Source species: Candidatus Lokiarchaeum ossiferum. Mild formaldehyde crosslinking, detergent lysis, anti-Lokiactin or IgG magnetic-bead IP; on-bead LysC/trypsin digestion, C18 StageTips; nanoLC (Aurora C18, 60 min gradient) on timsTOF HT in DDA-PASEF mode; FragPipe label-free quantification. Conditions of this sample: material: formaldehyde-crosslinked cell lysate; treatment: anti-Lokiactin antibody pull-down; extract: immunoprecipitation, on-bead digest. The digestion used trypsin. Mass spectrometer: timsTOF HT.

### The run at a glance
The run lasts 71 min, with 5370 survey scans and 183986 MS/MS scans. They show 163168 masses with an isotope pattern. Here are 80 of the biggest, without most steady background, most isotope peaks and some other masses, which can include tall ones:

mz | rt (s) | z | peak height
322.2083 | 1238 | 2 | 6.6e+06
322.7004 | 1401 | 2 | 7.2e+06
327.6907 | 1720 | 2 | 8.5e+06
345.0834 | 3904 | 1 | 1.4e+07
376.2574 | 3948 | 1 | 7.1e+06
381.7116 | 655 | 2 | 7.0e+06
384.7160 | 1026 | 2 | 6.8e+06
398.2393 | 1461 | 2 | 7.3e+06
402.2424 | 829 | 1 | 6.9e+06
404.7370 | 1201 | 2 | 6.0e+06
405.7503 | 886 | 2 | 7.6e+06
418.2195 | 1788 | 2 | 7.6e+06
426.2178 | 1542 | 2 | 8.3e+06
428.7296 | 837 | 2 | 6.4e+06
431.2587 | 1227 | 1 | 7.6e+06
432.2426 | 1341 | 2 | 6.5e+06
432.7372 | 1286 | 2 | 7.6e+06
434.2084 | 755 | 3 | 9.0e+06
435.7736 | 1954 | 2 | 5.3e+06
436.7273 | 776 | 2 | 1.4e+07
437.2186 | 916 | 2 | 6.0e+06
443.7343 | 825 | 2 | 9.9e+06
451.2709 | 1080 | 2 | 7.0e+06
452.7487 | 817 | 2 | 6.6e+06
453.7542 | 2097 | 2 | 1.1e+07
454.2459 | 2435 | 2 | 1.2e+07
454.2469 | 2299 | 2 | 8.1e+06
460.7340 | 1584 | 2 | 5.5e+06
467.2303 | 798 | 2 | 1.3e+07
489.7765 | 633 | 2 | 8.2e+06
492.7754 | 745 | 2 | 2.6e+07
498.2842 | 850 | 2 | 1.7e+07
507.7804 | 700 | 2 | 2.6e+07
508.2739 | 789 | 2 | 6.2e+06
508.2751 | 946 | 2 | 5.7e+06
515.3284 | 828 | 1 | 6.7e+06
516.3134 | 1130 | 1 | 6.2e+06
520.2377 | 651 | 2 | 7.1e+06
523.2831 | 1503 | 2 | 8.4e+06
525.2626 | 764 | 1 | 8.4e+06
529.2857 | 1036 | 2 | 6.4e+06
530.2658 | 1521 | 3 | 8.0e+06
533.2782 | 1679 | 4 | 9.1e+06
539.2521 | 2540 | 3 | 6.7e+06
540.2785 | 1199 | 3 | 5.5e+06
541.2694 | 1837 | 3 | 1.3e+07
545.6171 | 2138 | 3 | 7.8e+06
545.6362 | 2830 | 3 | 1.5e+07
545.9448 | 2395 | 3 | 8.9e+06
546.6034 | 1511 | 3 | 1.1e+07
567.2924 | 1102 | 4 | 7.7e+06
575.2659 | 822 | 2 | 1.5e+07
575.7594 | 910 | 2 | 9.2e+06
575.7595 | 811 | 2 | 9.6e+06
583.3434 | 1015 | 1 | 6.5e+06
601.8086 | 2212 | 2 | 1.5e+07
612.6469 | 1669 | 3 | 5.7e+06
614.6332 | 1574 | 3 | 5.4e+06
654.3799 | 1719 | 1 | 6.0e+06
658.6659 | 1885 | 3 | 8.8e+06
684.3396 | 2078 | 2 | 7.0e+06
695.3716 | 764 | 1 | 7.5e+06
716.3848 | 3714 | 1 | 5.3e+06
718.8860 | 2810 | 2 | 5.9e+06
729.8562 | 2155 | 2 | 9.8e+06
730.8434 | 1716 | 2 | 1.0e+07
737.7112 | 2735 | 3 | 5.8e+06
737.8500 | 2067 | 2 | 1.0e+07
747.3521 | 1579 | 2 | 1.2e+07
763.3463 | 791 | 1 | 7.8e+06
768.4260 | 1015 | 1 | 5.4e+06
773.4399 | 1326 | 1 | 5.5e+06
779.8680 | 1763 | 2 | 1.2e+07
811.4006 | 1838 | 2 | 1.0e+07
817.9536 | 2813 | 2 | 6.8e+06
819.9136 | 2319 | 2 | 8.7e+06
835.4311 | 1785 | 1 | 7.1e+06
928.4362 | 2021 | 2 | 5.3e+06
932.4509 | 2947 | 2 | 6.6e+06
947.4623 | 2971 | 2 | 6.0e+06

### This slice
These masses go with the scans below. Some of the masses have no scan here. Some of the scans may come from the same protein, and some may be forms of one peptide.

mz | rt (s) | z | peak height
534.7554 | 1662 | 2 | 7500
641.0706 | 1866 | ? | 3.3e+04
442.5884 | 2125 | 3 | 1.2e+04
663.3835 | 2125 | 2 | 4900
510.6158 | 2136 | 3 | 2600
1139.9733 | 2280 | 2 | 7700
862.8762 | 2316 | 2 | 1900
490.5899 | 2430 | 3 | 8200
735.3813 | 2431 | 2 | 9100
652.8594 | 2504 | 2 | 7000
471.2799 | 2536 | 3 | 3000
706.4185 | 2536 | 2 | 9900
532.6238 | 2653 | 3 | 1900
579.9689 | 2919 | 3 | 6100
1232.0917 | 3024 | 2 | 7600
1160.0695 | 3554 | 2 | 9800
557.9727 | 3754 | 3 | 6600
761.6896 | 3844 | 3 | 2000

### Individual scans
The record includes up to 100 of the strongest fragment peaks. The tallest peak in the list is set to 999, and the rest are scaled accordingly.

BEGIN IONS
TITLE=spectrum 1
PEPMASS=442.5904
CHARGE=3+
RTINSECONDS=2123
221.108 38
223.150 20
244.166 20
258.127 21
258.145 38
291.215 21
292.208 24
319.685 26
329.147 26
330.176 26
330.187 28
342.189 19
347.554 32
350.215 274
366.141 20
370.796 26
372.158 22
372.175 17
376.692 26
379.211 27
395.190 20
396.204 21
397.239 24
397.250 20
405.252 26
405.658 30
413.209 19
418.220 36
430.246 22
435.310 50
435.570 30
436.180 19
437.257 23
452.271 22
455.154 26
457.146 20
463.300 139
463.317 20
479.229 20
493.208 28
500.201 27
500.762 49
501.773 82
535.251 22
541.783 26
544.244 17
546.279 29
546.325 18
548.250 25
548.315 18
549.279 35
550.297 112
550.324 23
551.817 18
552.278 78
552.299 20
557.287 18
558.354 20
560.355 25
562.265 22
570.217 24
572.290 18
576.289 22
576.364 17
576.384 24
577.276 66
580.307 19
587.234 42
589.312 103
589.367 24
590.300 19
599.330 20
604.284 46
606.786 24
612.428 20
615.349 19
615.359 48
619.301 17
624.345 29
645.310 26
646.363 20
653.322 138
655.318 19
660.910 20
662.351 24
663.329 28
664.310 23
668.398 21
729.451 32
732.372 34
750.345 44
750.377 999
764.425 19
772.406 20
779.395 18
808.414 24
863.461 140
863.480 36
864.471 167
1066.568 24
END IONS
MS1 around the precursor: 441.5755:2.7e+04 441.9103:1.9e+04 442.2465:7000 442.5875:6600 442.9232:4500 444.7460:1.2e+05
Assignment: IIVHIPTNQYK
Conf.: almost certain
Fragment assignments: b4-H2O²⁺ (223.150), int(IVH) (350.215), b4 (463.300), y8²⁺ (500.762), y4-NH3 (535.251), y9-NH3²⁺ (541.783), y9²⁺ (550.297), y4 (552.278), b5 (576.384), y5 (653.322), y6-H2O (732.372), y6 (750.377), y7 (863.461)

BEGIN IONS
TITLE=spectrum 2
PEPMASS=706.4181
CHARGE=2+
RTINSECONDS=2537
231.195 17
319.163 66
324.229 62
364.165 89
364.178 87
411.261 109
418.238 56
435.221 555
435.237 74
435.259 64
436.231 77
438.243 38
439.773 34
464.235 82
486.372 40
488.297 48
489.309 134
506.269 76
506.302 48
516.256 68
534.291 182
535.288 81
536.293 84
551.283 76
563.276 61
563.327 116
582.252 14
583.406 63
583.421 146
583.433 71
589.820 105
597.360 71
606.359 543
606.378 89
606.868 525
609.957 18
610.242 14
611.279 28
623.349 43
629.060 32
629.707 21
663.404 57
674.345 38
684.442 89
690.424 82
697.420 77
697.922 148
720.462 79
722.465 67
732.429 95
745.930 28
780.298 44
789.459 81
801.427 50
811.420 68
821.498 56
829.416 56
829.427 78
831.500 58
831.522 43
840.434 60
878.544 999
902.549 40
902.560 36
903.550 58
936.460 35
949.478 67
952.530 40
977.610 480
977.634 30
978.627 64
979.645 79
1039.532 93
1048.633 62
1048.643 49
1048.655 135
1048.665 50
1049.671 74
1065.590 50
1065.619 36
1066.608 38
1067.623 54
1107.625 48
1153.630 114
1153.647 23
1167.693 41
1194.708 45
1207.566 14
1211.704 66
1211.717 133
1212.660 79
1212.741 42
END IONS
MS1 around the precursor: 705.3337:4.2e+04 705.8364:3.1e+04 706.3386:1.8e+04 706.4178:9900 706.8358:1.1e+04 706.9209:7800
Assignment: SIYAVGTHPLLIK
Conf.: almost certain
Fragment assignments: int(PLL) (324.229), y7²⁺ (411.261), b4 (435.221), y8²⁺ (439.773), y9²⁺ (489.309), b5 (534.291), y5 (583.421), y11-H2O²⁺ (597.360), y11²⁺ (606.359), b7-H2O (674.345), parent-H2O²⁺ (697.420), a8 (801.427), b8 (829.416), y8 (878.544), y9 (977.610), y10 (1048.655), y11 (1211.717)

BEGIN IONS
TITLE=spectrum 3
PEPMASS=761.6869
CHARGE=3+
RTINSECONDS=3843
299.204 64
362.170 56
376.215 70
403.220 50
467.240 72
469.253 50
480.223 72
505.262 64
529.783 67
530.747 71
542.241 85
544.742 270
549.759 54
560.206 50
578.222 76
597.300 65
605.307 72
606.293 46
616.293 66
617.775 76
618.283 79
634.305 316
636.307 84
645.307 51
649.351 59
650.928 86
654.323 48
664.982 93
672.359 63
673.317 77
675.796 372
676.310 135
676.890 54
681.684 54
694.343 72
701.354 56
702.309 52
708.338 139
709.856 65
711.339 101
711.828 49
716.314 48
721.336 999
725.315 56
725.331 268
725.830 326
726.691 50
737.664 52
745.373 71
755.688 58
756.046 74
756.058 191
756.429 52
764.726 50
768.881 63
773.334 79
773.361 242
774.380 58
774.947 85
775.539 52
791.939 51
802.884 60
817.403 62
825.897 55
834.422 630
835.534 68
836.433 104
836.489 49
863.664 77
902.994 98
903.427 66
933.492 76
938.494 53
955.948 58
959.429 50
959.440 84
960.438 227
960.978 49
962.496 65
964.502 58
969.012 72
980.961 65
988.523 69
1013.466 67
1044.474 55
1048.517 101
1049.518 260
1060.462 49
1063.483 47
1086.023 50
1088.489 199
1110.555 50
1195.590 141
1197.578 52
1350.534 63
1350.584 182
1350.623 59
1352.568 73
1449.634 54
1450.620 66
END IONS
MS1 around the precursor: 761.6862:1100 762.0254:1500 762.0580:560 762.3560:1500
Assignment: YHFPDIWEFDVLSEETQK
Conf.: almost certain
Fragment assignments: int(FDV) (362.170), y3 (376.215), y8²⁺ (467.240), b7²⁺ (480.223), y4 (505.262), b8²⁺ (544.742), int(WEFD) (578.222), y5-H2O (616.293), b9²⁺ (618.283), y5 (634.305), b10²⁺ (675.796), b11-H2O²⁺ (716.314), y6 (721.336), b11²⁺ (725.331), b11²⁺ isotope (725.830), parent-H2O³⁺ (755.688), b6 (773.361), y7-NH3 (817.403), y7 (834.422), y8 (933.492), b7 (959.440), y9 (1048.517), b17-NH3²⁺ (1060.462), b8 (1088.489), y10 (1195.590), b10 (1350.584), b11 (1449.634)

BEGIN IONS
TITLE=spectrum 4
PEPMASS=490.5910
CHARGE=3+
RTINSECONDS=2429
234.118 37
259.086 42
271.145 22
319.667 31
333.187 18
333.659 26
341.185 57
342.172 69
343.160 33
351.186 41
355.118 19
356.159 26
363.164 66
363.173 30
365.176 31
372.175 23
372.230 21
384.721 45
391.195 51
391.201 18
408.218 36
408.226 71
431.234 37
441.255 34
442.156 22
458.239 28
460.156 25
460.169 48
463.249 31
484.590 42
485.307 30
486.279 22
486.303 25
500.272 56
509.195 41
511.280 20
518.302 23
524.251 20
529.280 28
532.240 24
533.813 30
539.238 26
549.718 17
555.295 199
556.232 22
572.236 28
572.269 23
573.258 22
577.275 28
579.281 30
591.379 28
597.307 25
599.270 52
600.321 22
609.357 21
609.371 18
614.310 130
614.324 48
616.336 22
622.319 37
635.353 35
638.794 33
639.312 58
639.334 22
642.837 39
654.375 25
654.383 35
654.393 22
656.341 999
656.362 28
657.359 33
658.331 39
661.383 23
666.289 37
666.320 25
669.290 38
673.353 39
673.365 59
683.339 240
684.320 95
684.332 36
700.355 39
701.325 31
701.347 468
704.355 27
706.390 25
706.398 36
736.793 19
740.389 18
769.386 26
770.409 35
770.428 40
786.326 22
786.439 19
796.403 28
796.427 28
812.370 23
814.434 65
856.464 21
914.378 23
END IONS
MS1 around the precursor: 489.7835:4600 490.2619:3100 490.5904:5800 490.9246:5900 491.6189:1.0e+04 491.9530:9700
Assignment: KIEENSITFNFK
Conf.: almost certain
Fragment assignments: y5-H2O²⁺ (319.667), b6-H2O²⁺ (342.172), int(TFN) (363.164), int(IEE) (372.175), y3-NH3 (391.195), y3 (408.226), b8²⁺ (458.239), int(EENS) (460.169), parent-H2O³⁺ (484.590), b4 (500.272), y4 (555.295), b5 (614.310), y5-NH3 (639.312), y5 (656.341), a6 (673.353), b6-H2O (683.339), b6-NH3 (684.320), b6 (701.347), a7 (786.439), b7-H2O (796.427), b7 (814.434), y7 (856.464)

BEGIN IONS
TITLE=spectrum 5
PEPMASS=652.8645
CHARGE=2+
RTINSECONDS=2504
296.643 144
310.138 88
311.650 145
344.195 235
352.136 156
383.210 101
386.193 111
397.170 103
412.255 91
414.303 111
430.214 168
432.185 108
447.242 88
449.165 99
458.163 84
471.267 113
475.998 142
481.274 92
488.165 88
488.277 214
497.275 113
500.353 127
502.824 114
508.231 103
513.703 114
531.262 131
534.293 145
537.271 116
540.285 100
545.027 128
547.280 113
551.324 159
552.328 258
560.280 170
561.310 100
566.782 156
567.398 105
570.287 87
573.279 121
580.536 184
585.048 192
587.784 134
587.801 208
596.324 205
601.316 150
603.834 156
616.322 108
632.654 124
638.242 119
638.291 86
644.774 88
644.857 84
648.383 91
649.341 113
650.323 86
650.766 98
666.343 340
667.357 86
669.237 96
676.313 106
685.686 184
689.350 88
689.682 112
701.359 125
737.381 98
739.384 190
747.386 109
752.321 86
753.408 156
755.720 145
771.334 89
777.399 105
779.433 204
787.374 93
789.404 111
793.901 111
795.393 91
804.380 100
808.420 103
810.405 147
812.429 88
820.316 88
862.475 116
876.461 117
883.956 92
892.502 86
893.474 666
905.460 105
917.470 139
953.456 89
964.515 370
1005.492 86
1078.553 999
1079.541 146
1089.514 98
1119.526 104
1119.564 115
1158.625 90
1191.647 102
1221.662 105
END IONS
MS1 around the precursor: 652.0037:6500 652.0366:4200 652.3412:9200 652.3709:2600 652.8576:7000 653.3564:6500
Assignment: LLNANLDYIQK
Conf.: almost certain
Fragment assignments: b4 (412.255), y7²⁺ (447.242), y9-NH3²⁺ (531.262), y4-NH3 (534.293), y4 (551.324), y10-NH3²⁺ (587.801), y10²⁺ (596.324), y5 (666.343), b7-NH3 (737.381), y6 (779.433), y7-NH3 (876.461), y7 (893.474), b8 (917.470), y8 (964.515), y9 (1078.553), b10 (1158.625), y10 (1191.647)

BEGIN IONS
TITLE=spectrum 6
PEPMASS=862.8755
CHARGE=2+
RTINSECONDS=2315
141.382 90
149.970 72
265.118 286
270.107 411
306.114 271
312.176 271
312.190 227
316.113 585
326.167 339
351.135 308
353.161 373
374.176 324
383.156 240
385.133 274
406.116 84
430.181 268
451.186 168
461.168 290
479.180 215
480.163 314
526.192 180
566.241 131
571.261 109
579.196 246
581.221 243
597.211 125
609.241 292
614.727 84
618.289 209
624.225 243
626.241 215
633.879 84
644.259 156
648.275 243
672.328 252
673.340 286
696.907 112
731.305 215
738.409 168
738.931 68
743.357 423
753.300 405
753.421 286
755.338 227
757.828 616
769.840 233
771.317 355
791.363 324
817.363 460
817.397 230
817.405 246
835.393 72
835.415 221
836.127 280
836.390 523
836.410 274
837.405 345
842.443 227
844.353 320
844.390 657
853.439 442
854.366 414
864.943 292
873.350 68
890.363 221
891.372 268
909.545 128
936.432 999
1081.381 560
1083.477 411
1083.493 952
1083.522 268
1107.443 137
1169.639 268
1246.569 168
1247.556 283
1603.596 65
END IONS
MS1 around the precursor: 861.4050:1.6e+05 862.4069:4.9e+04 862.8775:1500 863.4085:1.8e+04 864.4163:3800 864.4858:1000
Assignment: EGEYYFTYTQMHR
Conf.: almost certain
Fragment assignments: y2 (312.176), b3 (316.113), a4 (451.186), b4-H2O (461.168), b4 (479.180), b5-H2O (624.225), y5 (672.328), y11²⁺ (769.840), y6-H2O (817.363), y6 (835.393), parent-NH3²⁺ (854.366), b7 (890.363), y7 (936.432), y8 (1083.493), y9 (1246.569)

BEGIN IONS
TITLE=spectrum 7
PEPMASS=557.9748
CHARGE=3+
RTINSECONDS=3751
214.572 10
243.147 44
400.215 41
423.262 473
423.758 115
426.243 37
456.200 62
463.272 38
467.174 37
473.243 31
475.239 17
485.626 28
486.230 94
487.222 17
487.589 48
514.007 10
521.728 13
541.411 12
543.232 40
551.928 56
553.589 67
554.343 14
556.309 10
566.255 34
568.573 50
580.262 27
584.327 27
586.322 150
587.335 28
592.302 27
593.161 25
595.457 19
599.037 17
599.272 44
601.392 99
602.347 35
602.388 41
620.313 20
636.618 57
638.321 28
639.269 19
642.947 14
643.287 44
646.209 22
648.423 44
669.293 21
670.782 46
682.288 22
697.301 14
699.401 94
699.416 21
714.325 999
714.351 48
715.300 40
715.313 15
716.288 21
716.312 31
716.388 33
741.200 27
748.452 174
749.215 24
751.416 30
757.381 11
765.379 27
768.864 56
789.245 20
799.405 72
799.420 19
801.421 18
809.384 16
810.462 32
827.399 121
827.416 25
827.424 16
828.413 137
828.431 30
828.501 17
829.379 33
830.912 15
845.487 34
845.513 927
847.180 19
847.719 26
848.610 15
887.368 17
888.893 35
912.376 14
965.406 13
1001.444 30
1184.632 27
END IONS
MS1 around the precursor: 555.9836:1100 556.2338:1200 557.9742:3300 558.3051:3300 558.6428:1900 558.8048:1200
Assignment: KNDGAPMIPFIDILK
Conf.: almost certain
Fragment assignments: b2 (243.147), y7²⁺ (423.262), int(PFID) (473.243), b5 (486.230), b6-NH3 (566.255), int(PFIDI) (586.322), y5 (601.392), b7-NH3 (697.301), b7 (714.325), y6 (748.452), b8-H2O (809.384), b8 (827.416), y7-NH3 (828.501), y7 (845.513), b11 (1184.632)

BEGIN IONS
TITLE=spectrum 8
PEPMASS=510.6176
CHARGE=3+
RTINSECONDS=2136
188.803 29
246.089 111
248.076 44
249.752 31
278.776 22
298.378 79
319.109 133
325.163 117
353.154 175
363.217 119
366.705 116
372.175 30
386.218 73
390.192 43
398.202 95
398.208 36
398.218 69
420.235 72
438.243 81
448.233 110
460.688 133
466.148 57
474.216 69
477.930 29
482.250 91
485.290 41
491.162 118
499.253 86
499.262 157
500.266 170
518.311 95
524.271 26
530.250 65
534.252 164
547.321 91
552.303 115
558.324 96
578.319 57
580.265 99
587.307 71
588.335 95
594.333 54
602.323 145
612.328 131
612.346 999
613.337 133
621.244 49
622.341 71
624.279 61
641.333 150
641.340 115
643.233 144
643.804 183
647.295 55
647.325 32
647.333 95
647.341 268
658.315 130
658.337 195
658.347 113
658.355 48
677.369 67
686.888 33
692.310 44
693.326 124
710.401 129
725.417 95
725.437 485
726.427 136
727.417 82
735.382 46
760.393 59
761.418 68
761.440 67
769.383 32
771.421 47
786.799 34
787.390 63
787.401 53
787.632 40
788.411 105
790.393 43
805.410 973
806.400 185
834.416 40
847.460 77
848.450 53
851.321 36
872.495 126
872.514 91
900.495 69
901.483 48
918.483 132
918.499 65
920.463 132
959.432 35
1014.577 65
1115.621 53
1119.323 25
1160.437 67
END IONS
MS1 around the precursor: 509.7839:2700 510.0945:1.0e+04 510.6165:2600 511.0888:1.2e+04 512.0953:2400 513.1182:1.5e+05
Assignment: ASKEELFIITGGHK
Conf.: highly likely
Fragment assignments: y7²⁺ (363.217), int(EEL) (372.175), b4-H2O (398.202), y4 (398.218), int(SKEE) (474.216), y5 (499.262), y6-H2O (594.333), y6 (612.346), y11-H2O²⁺ (613.337), y11²⁺ (622.341), b6 (658.337), y12-H2O²⁺ (677.369), y7 (725.437), b7-H2O (787.401), b7 (805.410), y8 (872.495), b8-H2O (900.495), b8-NH3 (901.483), b8 (918.499)

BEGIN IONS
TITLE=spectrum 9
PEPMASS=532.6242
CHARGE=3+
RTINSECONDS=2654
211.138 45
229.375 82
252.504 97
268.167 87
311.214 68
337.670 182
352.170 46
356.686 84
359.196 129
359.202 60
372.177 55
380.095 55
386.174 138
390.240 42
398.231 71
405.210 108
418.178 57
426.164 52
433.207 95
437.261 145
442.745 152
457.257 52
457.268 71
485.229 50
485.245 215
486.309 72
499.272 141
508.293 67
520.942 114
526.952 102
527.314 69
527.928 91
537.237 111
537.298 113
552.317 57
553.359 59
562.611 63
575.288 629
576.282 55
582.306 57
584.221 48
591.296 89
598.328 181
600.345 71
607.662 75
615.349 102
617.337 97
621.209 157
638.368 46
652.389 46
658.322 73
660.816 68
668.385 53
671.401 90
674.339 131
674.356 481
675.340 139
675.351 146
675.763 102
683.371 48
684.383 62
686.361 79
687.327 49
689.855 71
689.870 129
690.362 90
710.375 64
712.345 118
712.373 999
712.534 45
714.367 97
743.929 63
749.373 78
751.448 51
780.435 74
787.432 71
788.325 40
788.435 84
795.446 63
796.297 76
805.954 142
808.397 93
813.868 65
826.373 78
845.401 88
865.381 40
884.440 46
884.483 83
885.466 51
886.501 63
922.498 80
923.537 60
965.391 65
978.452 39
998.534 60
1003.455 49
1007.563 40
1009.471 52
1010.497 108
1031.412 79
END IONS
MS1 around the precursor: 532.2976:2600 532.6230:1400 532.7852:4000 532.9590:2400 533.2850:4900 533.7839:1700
Assignment: DRNVINPIVICPDK
Conf.: almost certain
Fragment assignments: b6²⁺ (356.686), y3 (359.196), b3 (386.174), b7²⁺ (405.210), y8²⁺ (442.745), b4 (485.245), parent-NH3³⁺ (526.952), y5 (575.288), b5 (598.328), y6 (674.356), b6 (712.373), y7 (787.432), y8 (884.483), b8 (922.498), y9 (998.534)

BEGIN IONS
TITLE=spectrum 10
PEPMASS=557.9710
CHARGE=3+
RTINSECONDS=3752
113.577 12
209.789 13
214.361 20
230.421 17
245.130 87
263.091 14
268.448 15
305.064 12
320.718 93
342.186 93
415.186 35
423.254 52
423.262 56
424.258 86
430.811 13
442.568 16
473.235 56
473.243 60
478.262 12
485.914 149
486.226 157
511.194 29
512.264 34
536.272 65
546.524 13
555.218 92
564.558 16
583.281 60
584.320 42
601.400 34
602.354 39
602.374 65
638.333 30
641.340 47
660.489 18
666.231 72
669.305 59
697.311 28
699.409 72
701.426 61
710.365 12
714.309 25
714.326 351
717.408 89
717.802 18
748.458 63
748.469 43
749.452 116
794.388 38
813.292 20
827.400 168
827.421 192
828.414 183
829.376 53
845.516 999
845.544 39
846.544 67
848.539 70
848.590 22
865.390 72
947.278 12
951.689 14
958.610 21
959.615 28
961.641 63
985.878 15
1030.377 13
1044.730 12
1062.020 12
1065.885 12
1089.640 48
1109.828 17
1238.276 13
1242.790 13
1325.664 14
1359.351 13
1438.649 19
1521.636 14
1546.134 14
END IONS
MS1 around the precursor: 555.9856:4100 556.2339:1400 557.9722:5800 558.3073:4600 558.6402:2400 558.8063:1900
The same precursor as scan 7 and at about the same time. The peaks in common include scan 7's b5, b7, b8, y5, y6, y7 and y7²⁺.
Assignment: KNDGAPMIPFIDILK
Conf.: almost certain
Fragment assignments: int(MI) (245.130), int(PMI) (342.186), b4 (415.186), y7²⁺ (423.262), int(PFID) (473.243), b5 (486.226), b10²⁺ (536.272), b6 (583.281), y5 (601.400), b7-NH3 (697.311), int(PFIDIL) (699.409), b7 (714.326), y6 (748.458), b8 (827.400), y7 (845.516), y8 (958.610), y9 (1089.640)

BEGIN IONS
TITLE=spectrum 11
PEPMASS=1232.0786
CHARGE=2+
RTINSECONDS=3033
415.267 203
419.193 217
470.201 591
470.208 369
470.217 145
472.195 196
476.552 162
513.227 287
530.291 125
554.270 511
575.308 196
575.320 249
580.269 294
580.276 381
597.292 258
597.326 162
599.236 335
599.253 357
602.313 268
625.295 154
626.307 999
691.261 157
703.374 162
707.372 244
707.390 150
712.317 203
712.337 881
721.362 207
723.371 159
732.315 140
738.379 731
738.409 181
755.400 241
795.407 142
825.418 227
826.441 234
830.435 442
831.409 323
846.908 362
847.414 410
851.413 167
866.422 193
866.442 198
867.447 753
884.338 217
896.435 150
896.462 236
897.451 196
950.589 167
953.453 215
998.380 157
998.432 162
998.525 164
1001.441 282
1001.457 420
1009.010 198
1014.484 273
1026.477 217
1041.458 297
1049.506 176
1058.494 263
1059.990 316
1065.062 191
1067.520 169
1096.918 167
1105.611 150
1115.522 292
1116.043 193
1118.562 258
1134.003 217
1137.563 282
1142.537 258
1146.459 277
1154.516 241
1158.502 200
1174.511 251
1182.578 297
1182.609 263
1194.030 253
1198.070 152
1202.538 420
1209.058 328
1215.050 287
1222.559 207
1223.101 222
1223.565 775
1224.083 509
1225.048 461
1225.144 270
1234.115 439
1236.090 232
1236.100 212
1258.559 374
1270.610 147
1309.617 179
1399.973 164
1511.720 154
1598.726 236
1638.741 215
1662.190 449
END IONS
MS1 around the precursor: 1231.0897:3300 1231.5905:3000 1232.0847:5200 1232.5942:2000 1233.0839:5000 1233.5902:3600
Assignment: AYINYLQSNNQEEALLEYC(+57.02)K
Conf.: almost certain
Fragment assignments: y3 (470.208), y4 (599.253), b5 (625.295), y5 (712.337), b6-NH3 (721.362), b6 (738.379), y6 (825.418), b7 (866.442), y7 (896.462), y16²⁺ (1001.457), b9-H2O (1049.506), y17²⁺ (1058.494), b9 (1067.520), parent-NH3²⁺ (1223.565), b11 (1309.617), b14 (1638.741)

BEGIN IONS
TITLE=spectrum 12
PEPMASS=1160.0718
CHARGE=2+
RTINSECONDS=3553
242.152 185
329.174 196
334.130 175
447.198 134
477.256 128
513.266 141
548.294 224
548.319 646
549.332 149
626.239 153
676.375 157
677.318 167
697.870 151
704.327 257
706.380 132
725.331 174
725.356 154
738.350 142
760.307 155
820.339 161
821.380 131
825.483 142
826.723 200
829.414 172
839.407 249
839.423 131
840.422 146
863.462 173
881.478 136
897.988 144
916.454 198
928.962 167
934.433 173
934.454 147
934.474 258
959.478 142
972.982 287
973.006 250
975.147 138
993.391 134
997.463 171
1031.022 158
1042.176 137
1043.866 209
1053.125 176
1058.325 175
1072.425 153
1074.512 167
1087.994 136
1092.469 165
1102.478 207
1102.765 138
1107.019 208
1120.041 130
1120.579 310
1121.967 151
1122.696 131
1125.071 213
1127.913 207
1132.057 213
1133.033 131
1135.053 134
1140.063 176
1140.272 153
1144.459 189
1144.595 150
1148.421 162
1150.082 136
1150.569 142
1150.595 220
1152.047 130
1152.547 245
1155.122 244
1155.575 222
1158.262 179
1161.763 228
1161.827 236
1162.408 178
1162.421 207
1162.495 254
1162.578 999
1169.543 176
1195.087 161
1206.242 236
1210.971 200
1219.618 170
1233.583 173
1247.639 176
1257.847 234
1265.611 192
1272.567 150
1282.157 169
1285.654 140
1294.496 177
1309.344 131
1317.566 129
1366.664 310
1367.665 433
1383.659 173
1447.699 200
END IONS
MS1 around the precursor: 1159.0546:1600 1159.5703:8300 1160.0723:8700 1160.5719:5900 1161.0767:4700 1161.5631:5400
Assignment: TYSLSWTITDPDVYQPIYR selected as M+1
Conf.: more likely than not
Fragment assignments: y4 (548.319), y5 (676.375), b6 (738.350), b7-H2O (821.380), b7 (839.407), b8-H2O (934.474), parent-H2O²⁺ (1150.569), y9 (1150.595), b11 (1265.611), y11 (1366.664), y11 isotope (1367.665)

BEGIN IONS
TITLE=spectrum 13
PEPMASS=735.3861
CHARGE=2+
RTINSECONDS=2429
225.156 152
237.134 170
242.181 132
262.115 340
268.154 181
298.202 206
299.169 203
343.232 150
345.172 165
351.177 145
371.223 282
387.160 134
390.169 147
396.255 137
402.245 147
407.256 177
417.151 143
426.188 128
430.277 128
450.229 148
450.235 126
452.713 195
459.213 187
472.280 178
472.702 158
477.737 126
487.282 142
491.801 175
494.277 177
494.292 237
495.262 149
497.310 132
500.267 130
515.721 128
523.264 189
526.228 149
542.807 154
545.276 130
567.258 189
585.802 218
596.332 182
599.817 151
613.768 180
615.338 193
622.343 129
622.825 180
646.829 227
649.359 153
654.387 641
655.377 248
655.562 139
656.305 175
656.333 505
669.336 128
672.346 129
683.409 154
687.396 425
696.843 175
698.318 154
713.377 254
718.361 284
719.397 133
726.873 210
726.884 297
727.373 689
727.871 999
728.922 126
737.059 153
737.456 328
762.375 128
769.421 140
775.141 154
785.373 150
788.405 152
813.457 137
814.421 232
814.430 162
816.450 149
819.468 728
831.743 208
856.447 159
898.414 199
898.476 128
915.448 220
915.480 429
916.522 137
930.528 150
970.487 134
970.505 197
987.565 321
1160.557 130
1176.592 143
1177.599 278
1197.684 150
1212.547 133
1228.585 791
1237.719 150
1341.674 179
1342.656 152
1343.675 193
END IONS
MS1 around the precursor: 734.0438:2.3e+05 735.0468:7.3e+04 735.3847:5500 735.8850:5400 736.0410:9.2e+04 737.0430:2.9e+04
Same neutral mass as scan 4, at another charge and at about the same time. The peaks in common include that scan's b4, b7, y5 and y7.
Assignment: KIEENSITFNFK
Conf.: almost certain
Fragment assignments: b2-NH3 (225.156), a3 (343.232), b6²⁺ (351.177), b3 (371.223), b4 (500.267), b9-NH3²⁺ (523.264), y5 (656.333), parent-NH3²⁺ (726.873), y6 (769.421), b7 (814.430), y7 (856.447), b8 (915.480), y8 (970.505), b10 (1176.592), y10 (1228.585), y11 (1341.674)

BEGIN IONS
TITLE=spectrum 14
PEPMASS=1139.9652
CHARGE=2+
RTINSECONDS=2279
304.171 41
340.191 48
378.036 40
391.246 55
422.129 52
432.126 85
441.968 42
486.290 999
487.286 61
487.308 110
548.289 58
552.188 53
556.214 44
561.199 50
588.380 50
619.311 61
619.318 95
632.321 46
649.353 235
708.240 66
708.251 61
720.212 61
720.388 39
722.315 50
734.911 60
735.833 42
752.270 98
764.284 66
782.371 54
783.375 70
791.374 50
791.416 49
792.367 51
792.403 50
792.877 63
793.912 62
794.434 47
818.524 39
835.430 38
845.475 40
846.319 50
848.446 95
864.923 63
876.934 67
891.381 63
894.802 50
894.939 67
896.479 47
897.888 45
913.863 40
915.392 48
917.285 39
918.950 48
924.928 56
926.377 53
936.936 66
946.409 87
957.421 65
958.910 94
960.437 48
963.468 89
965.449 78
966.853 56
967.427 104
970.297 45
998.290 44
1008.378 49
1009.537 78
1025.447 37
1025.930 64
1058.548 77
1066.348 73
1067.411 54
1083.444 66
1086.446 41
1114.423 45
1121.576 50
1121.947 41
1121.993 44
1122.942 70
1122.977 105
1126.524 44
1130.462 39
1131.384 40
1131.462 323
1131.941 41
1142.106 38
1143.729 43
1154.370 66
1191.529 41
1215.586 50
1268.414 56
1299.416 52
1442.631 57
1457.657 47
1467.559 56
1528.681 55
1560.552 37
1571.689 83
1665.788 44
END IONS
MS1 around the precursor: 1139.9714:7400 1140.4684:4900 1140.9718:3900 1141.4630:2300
Assignment: NDDSFEENDSYDQAYPIEK
Conf.: almost certain
Fragment assignments: b4 (432.126), y4 (486.290), b5-H2O (561.199), y5-NH3 (632.321), y5 (649.353), b6 (708.251), y6 (720.388), y7 (848.446), y15-H2O²⁺ (915.392), y16-H2O²⁺ (958.910), y8 (963.468), y17²⁺ (1025.447), b9 (1066.348), y9 (1126.524), parent-NH3²⁺ (1131.462), b11-NH3 (1299.416), y12 (1442.631), y13 (1571.689)

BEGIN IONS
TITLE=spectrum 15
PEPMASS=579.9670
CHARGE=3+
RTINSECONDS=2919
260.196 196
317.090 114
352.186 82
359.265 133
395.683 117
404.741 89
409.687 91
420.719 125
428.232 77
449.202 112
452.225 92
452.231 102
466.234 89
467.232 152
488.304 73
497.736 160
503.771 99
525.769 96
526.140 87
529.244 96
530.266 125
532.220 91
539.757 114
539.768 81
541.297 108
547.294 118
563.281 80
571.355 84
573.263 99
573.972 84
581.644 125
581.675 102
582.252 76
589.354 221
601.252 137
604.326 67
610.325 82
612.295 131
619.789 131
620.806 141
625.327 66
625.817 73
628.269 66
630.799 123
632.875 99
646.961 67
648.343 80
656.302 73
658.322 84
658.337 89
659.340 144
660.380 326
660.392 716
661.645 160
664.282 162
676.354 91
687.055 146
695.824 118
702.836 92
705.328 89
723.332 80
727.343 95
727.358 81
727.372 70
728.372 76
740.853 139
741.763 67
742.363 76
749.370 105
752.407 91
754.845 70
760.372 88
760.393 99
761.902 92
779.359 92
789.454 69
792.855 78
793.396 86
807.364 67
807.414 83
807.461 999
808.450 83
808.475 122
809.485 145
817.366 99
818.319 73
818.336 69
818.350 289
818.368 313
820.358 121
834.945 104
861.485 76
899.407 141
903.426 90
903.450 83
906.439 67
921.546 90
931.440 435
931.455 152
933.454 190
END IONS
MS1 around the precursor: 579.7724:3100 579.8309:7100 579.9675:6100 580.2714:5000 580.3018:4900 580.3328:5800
Assignment: AFRPGEC(+57.02)LFATEVLK
Conf.: almost certain
Fragment assignments: y2 (260.196), y3 (359.265), b7²⁺ (409.687), int(FATE) (449.202), b8²⁺ (466.234), y4 (488.304), b9²⁺ (539.757), y5-H2O (571.355), parent-H2O³⁺ (573.972), y5 (589.354), b6 (658.337), y6 (660.392), y13²⁺ (760.393), y7-H2O (789.454), y7 (807.461), b7 (818.368), a8 (903.450), b8 (931.440)

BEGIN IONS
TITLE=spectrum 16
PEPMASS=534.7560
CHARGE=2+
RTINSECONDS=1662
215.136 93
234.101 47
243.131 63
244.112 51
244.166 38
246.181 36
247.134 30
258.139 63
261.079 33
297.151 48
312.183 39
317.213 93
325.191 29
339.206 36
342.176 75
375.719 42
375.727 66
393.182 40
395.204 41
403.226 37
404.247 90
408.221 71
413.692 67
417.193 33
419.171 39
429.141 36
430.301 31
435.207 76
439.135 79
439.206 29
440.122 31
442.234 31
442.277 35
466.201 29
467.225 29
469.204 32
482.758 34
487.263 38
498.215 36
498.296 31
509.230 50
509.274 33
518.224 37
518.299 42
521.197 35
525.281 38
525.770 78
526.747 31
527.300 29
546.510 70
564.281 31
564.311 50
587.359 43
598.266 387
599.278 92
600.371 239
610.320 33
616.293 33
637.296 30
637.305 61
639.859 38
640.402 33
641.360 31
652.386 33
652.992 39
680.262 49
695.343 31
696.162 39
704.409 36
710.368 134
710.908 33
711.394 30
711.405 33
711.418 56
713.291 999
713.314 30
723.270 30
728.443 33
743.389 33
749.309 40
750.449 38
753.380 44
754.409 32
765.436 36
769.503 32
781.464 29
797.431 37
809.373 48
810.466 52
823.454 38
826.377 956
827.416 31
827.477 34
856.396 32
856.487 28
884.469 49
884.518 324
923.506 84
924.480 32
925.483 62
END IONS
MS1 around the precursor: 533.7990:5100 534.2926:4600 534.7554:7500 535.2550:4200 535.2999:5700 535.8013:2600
Assignment: EIIDYC(+57.02)QK
Conf.: highly likely
Fragment assignments: a2 (215.136), b2 (243.131), y6²⁺ (413.692), y3-H2O (417.193), y3 (435.207), y4 (598.266), b5-H2O (616.293), y5 (713.291), y6 (826.377)

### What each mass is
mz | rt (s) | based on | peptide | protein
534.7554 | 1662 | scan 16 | EIIDYC(+57.02)QK | Uncharacterized protein (A0ABY6HLQ2)
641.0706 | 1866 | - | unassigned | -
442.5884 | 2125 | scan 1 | IIVHIPTNQYK | Uncharacterized protein (A0ABY6HLQ2)
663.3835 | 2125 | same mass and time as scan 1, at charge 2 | IIVHIPTNQYK | Uncharacterized protein (A0ABY6HLQ2)
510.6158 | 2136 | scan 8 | ASKEELFIITGGHK | Uncharacterized protein (A0ABY6HLQ0)
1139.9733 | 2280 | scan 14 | NDDSFEENDSYDQAYPIEK | Uncharacterized protein (A0ABY6HTG3)
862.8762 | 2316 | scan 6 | EGEYYFTYTQMHR | Xanthine phosphoribosyltransferase (A0ABY6HR51)
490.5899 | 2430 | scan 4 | KIEENSITFNFK | Uncharacterized protein (A0ABY6HLQ2)
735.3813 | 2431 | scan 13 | KIEENSITFNFK | Uncharacterized protein (A0ABY6HLQ2)
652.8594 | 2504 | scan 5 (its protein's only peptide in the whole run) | LLNANLDYIQK | Metallo-beta-lactamase domain-containing protein (A0ABY6HTE5) (rests on one peptide)
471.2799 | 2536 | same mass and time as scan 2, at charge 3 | SIYAVGTHPLLIK | ribose-phosphate diphosphokinase (A0ABY6HZG3)
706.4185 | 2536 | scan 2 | SIYAVGTHPLLIK | ribose-phosphate diphosphokinase (A0ABY6HZG3)
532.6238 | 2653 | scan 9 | DRNVINPIVICPDK | ribose-phosphate diphosphokinase (A0ABY6HZG3)
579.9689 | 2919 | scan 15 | AFRPGEC(+57.02)LFATEVLK | ribose-phosphate diphosphokinase (A0ABY6HZG3)
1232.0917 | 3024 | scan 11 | AYINYLQSNNQEEALLEYC(+57.02)K | Uncharacterized protein (A0ABY6HLQ2)
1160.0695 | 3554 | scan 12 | TYSLSWTITDPDVYQPIYR selected as M+1 (uncertain) | Uncharacterized protein (A0ABY6HTG3), if the peptide is right
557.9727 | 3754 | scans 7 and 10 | KNDGAPMIPFIDILK | Uncharacterized protein (A0ABY6HLQ2)
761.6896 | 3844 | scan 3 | YHFPDIWEFDVLSEETQK | Uncharacterized protein (A0ABY6HLQ2)

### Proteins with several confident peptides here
- Scans 1, 3, 4, 7, 10, 11, 13 and 16: 6 peptides of Uncharacterized protein (NEF87_000728, A0ABY6HLQ2). These scans cover residues 20-34, 143-182, 197-214 and 279-289 of its 321 residues.
- Scans 2, 9 and 15: 3 peptides of ribose-phosphate diphosphokinase (NEF87_004244, A0ABY6HZG3). These scans cover residues 108-122, 165-178 and 251-263 of its 303 residues.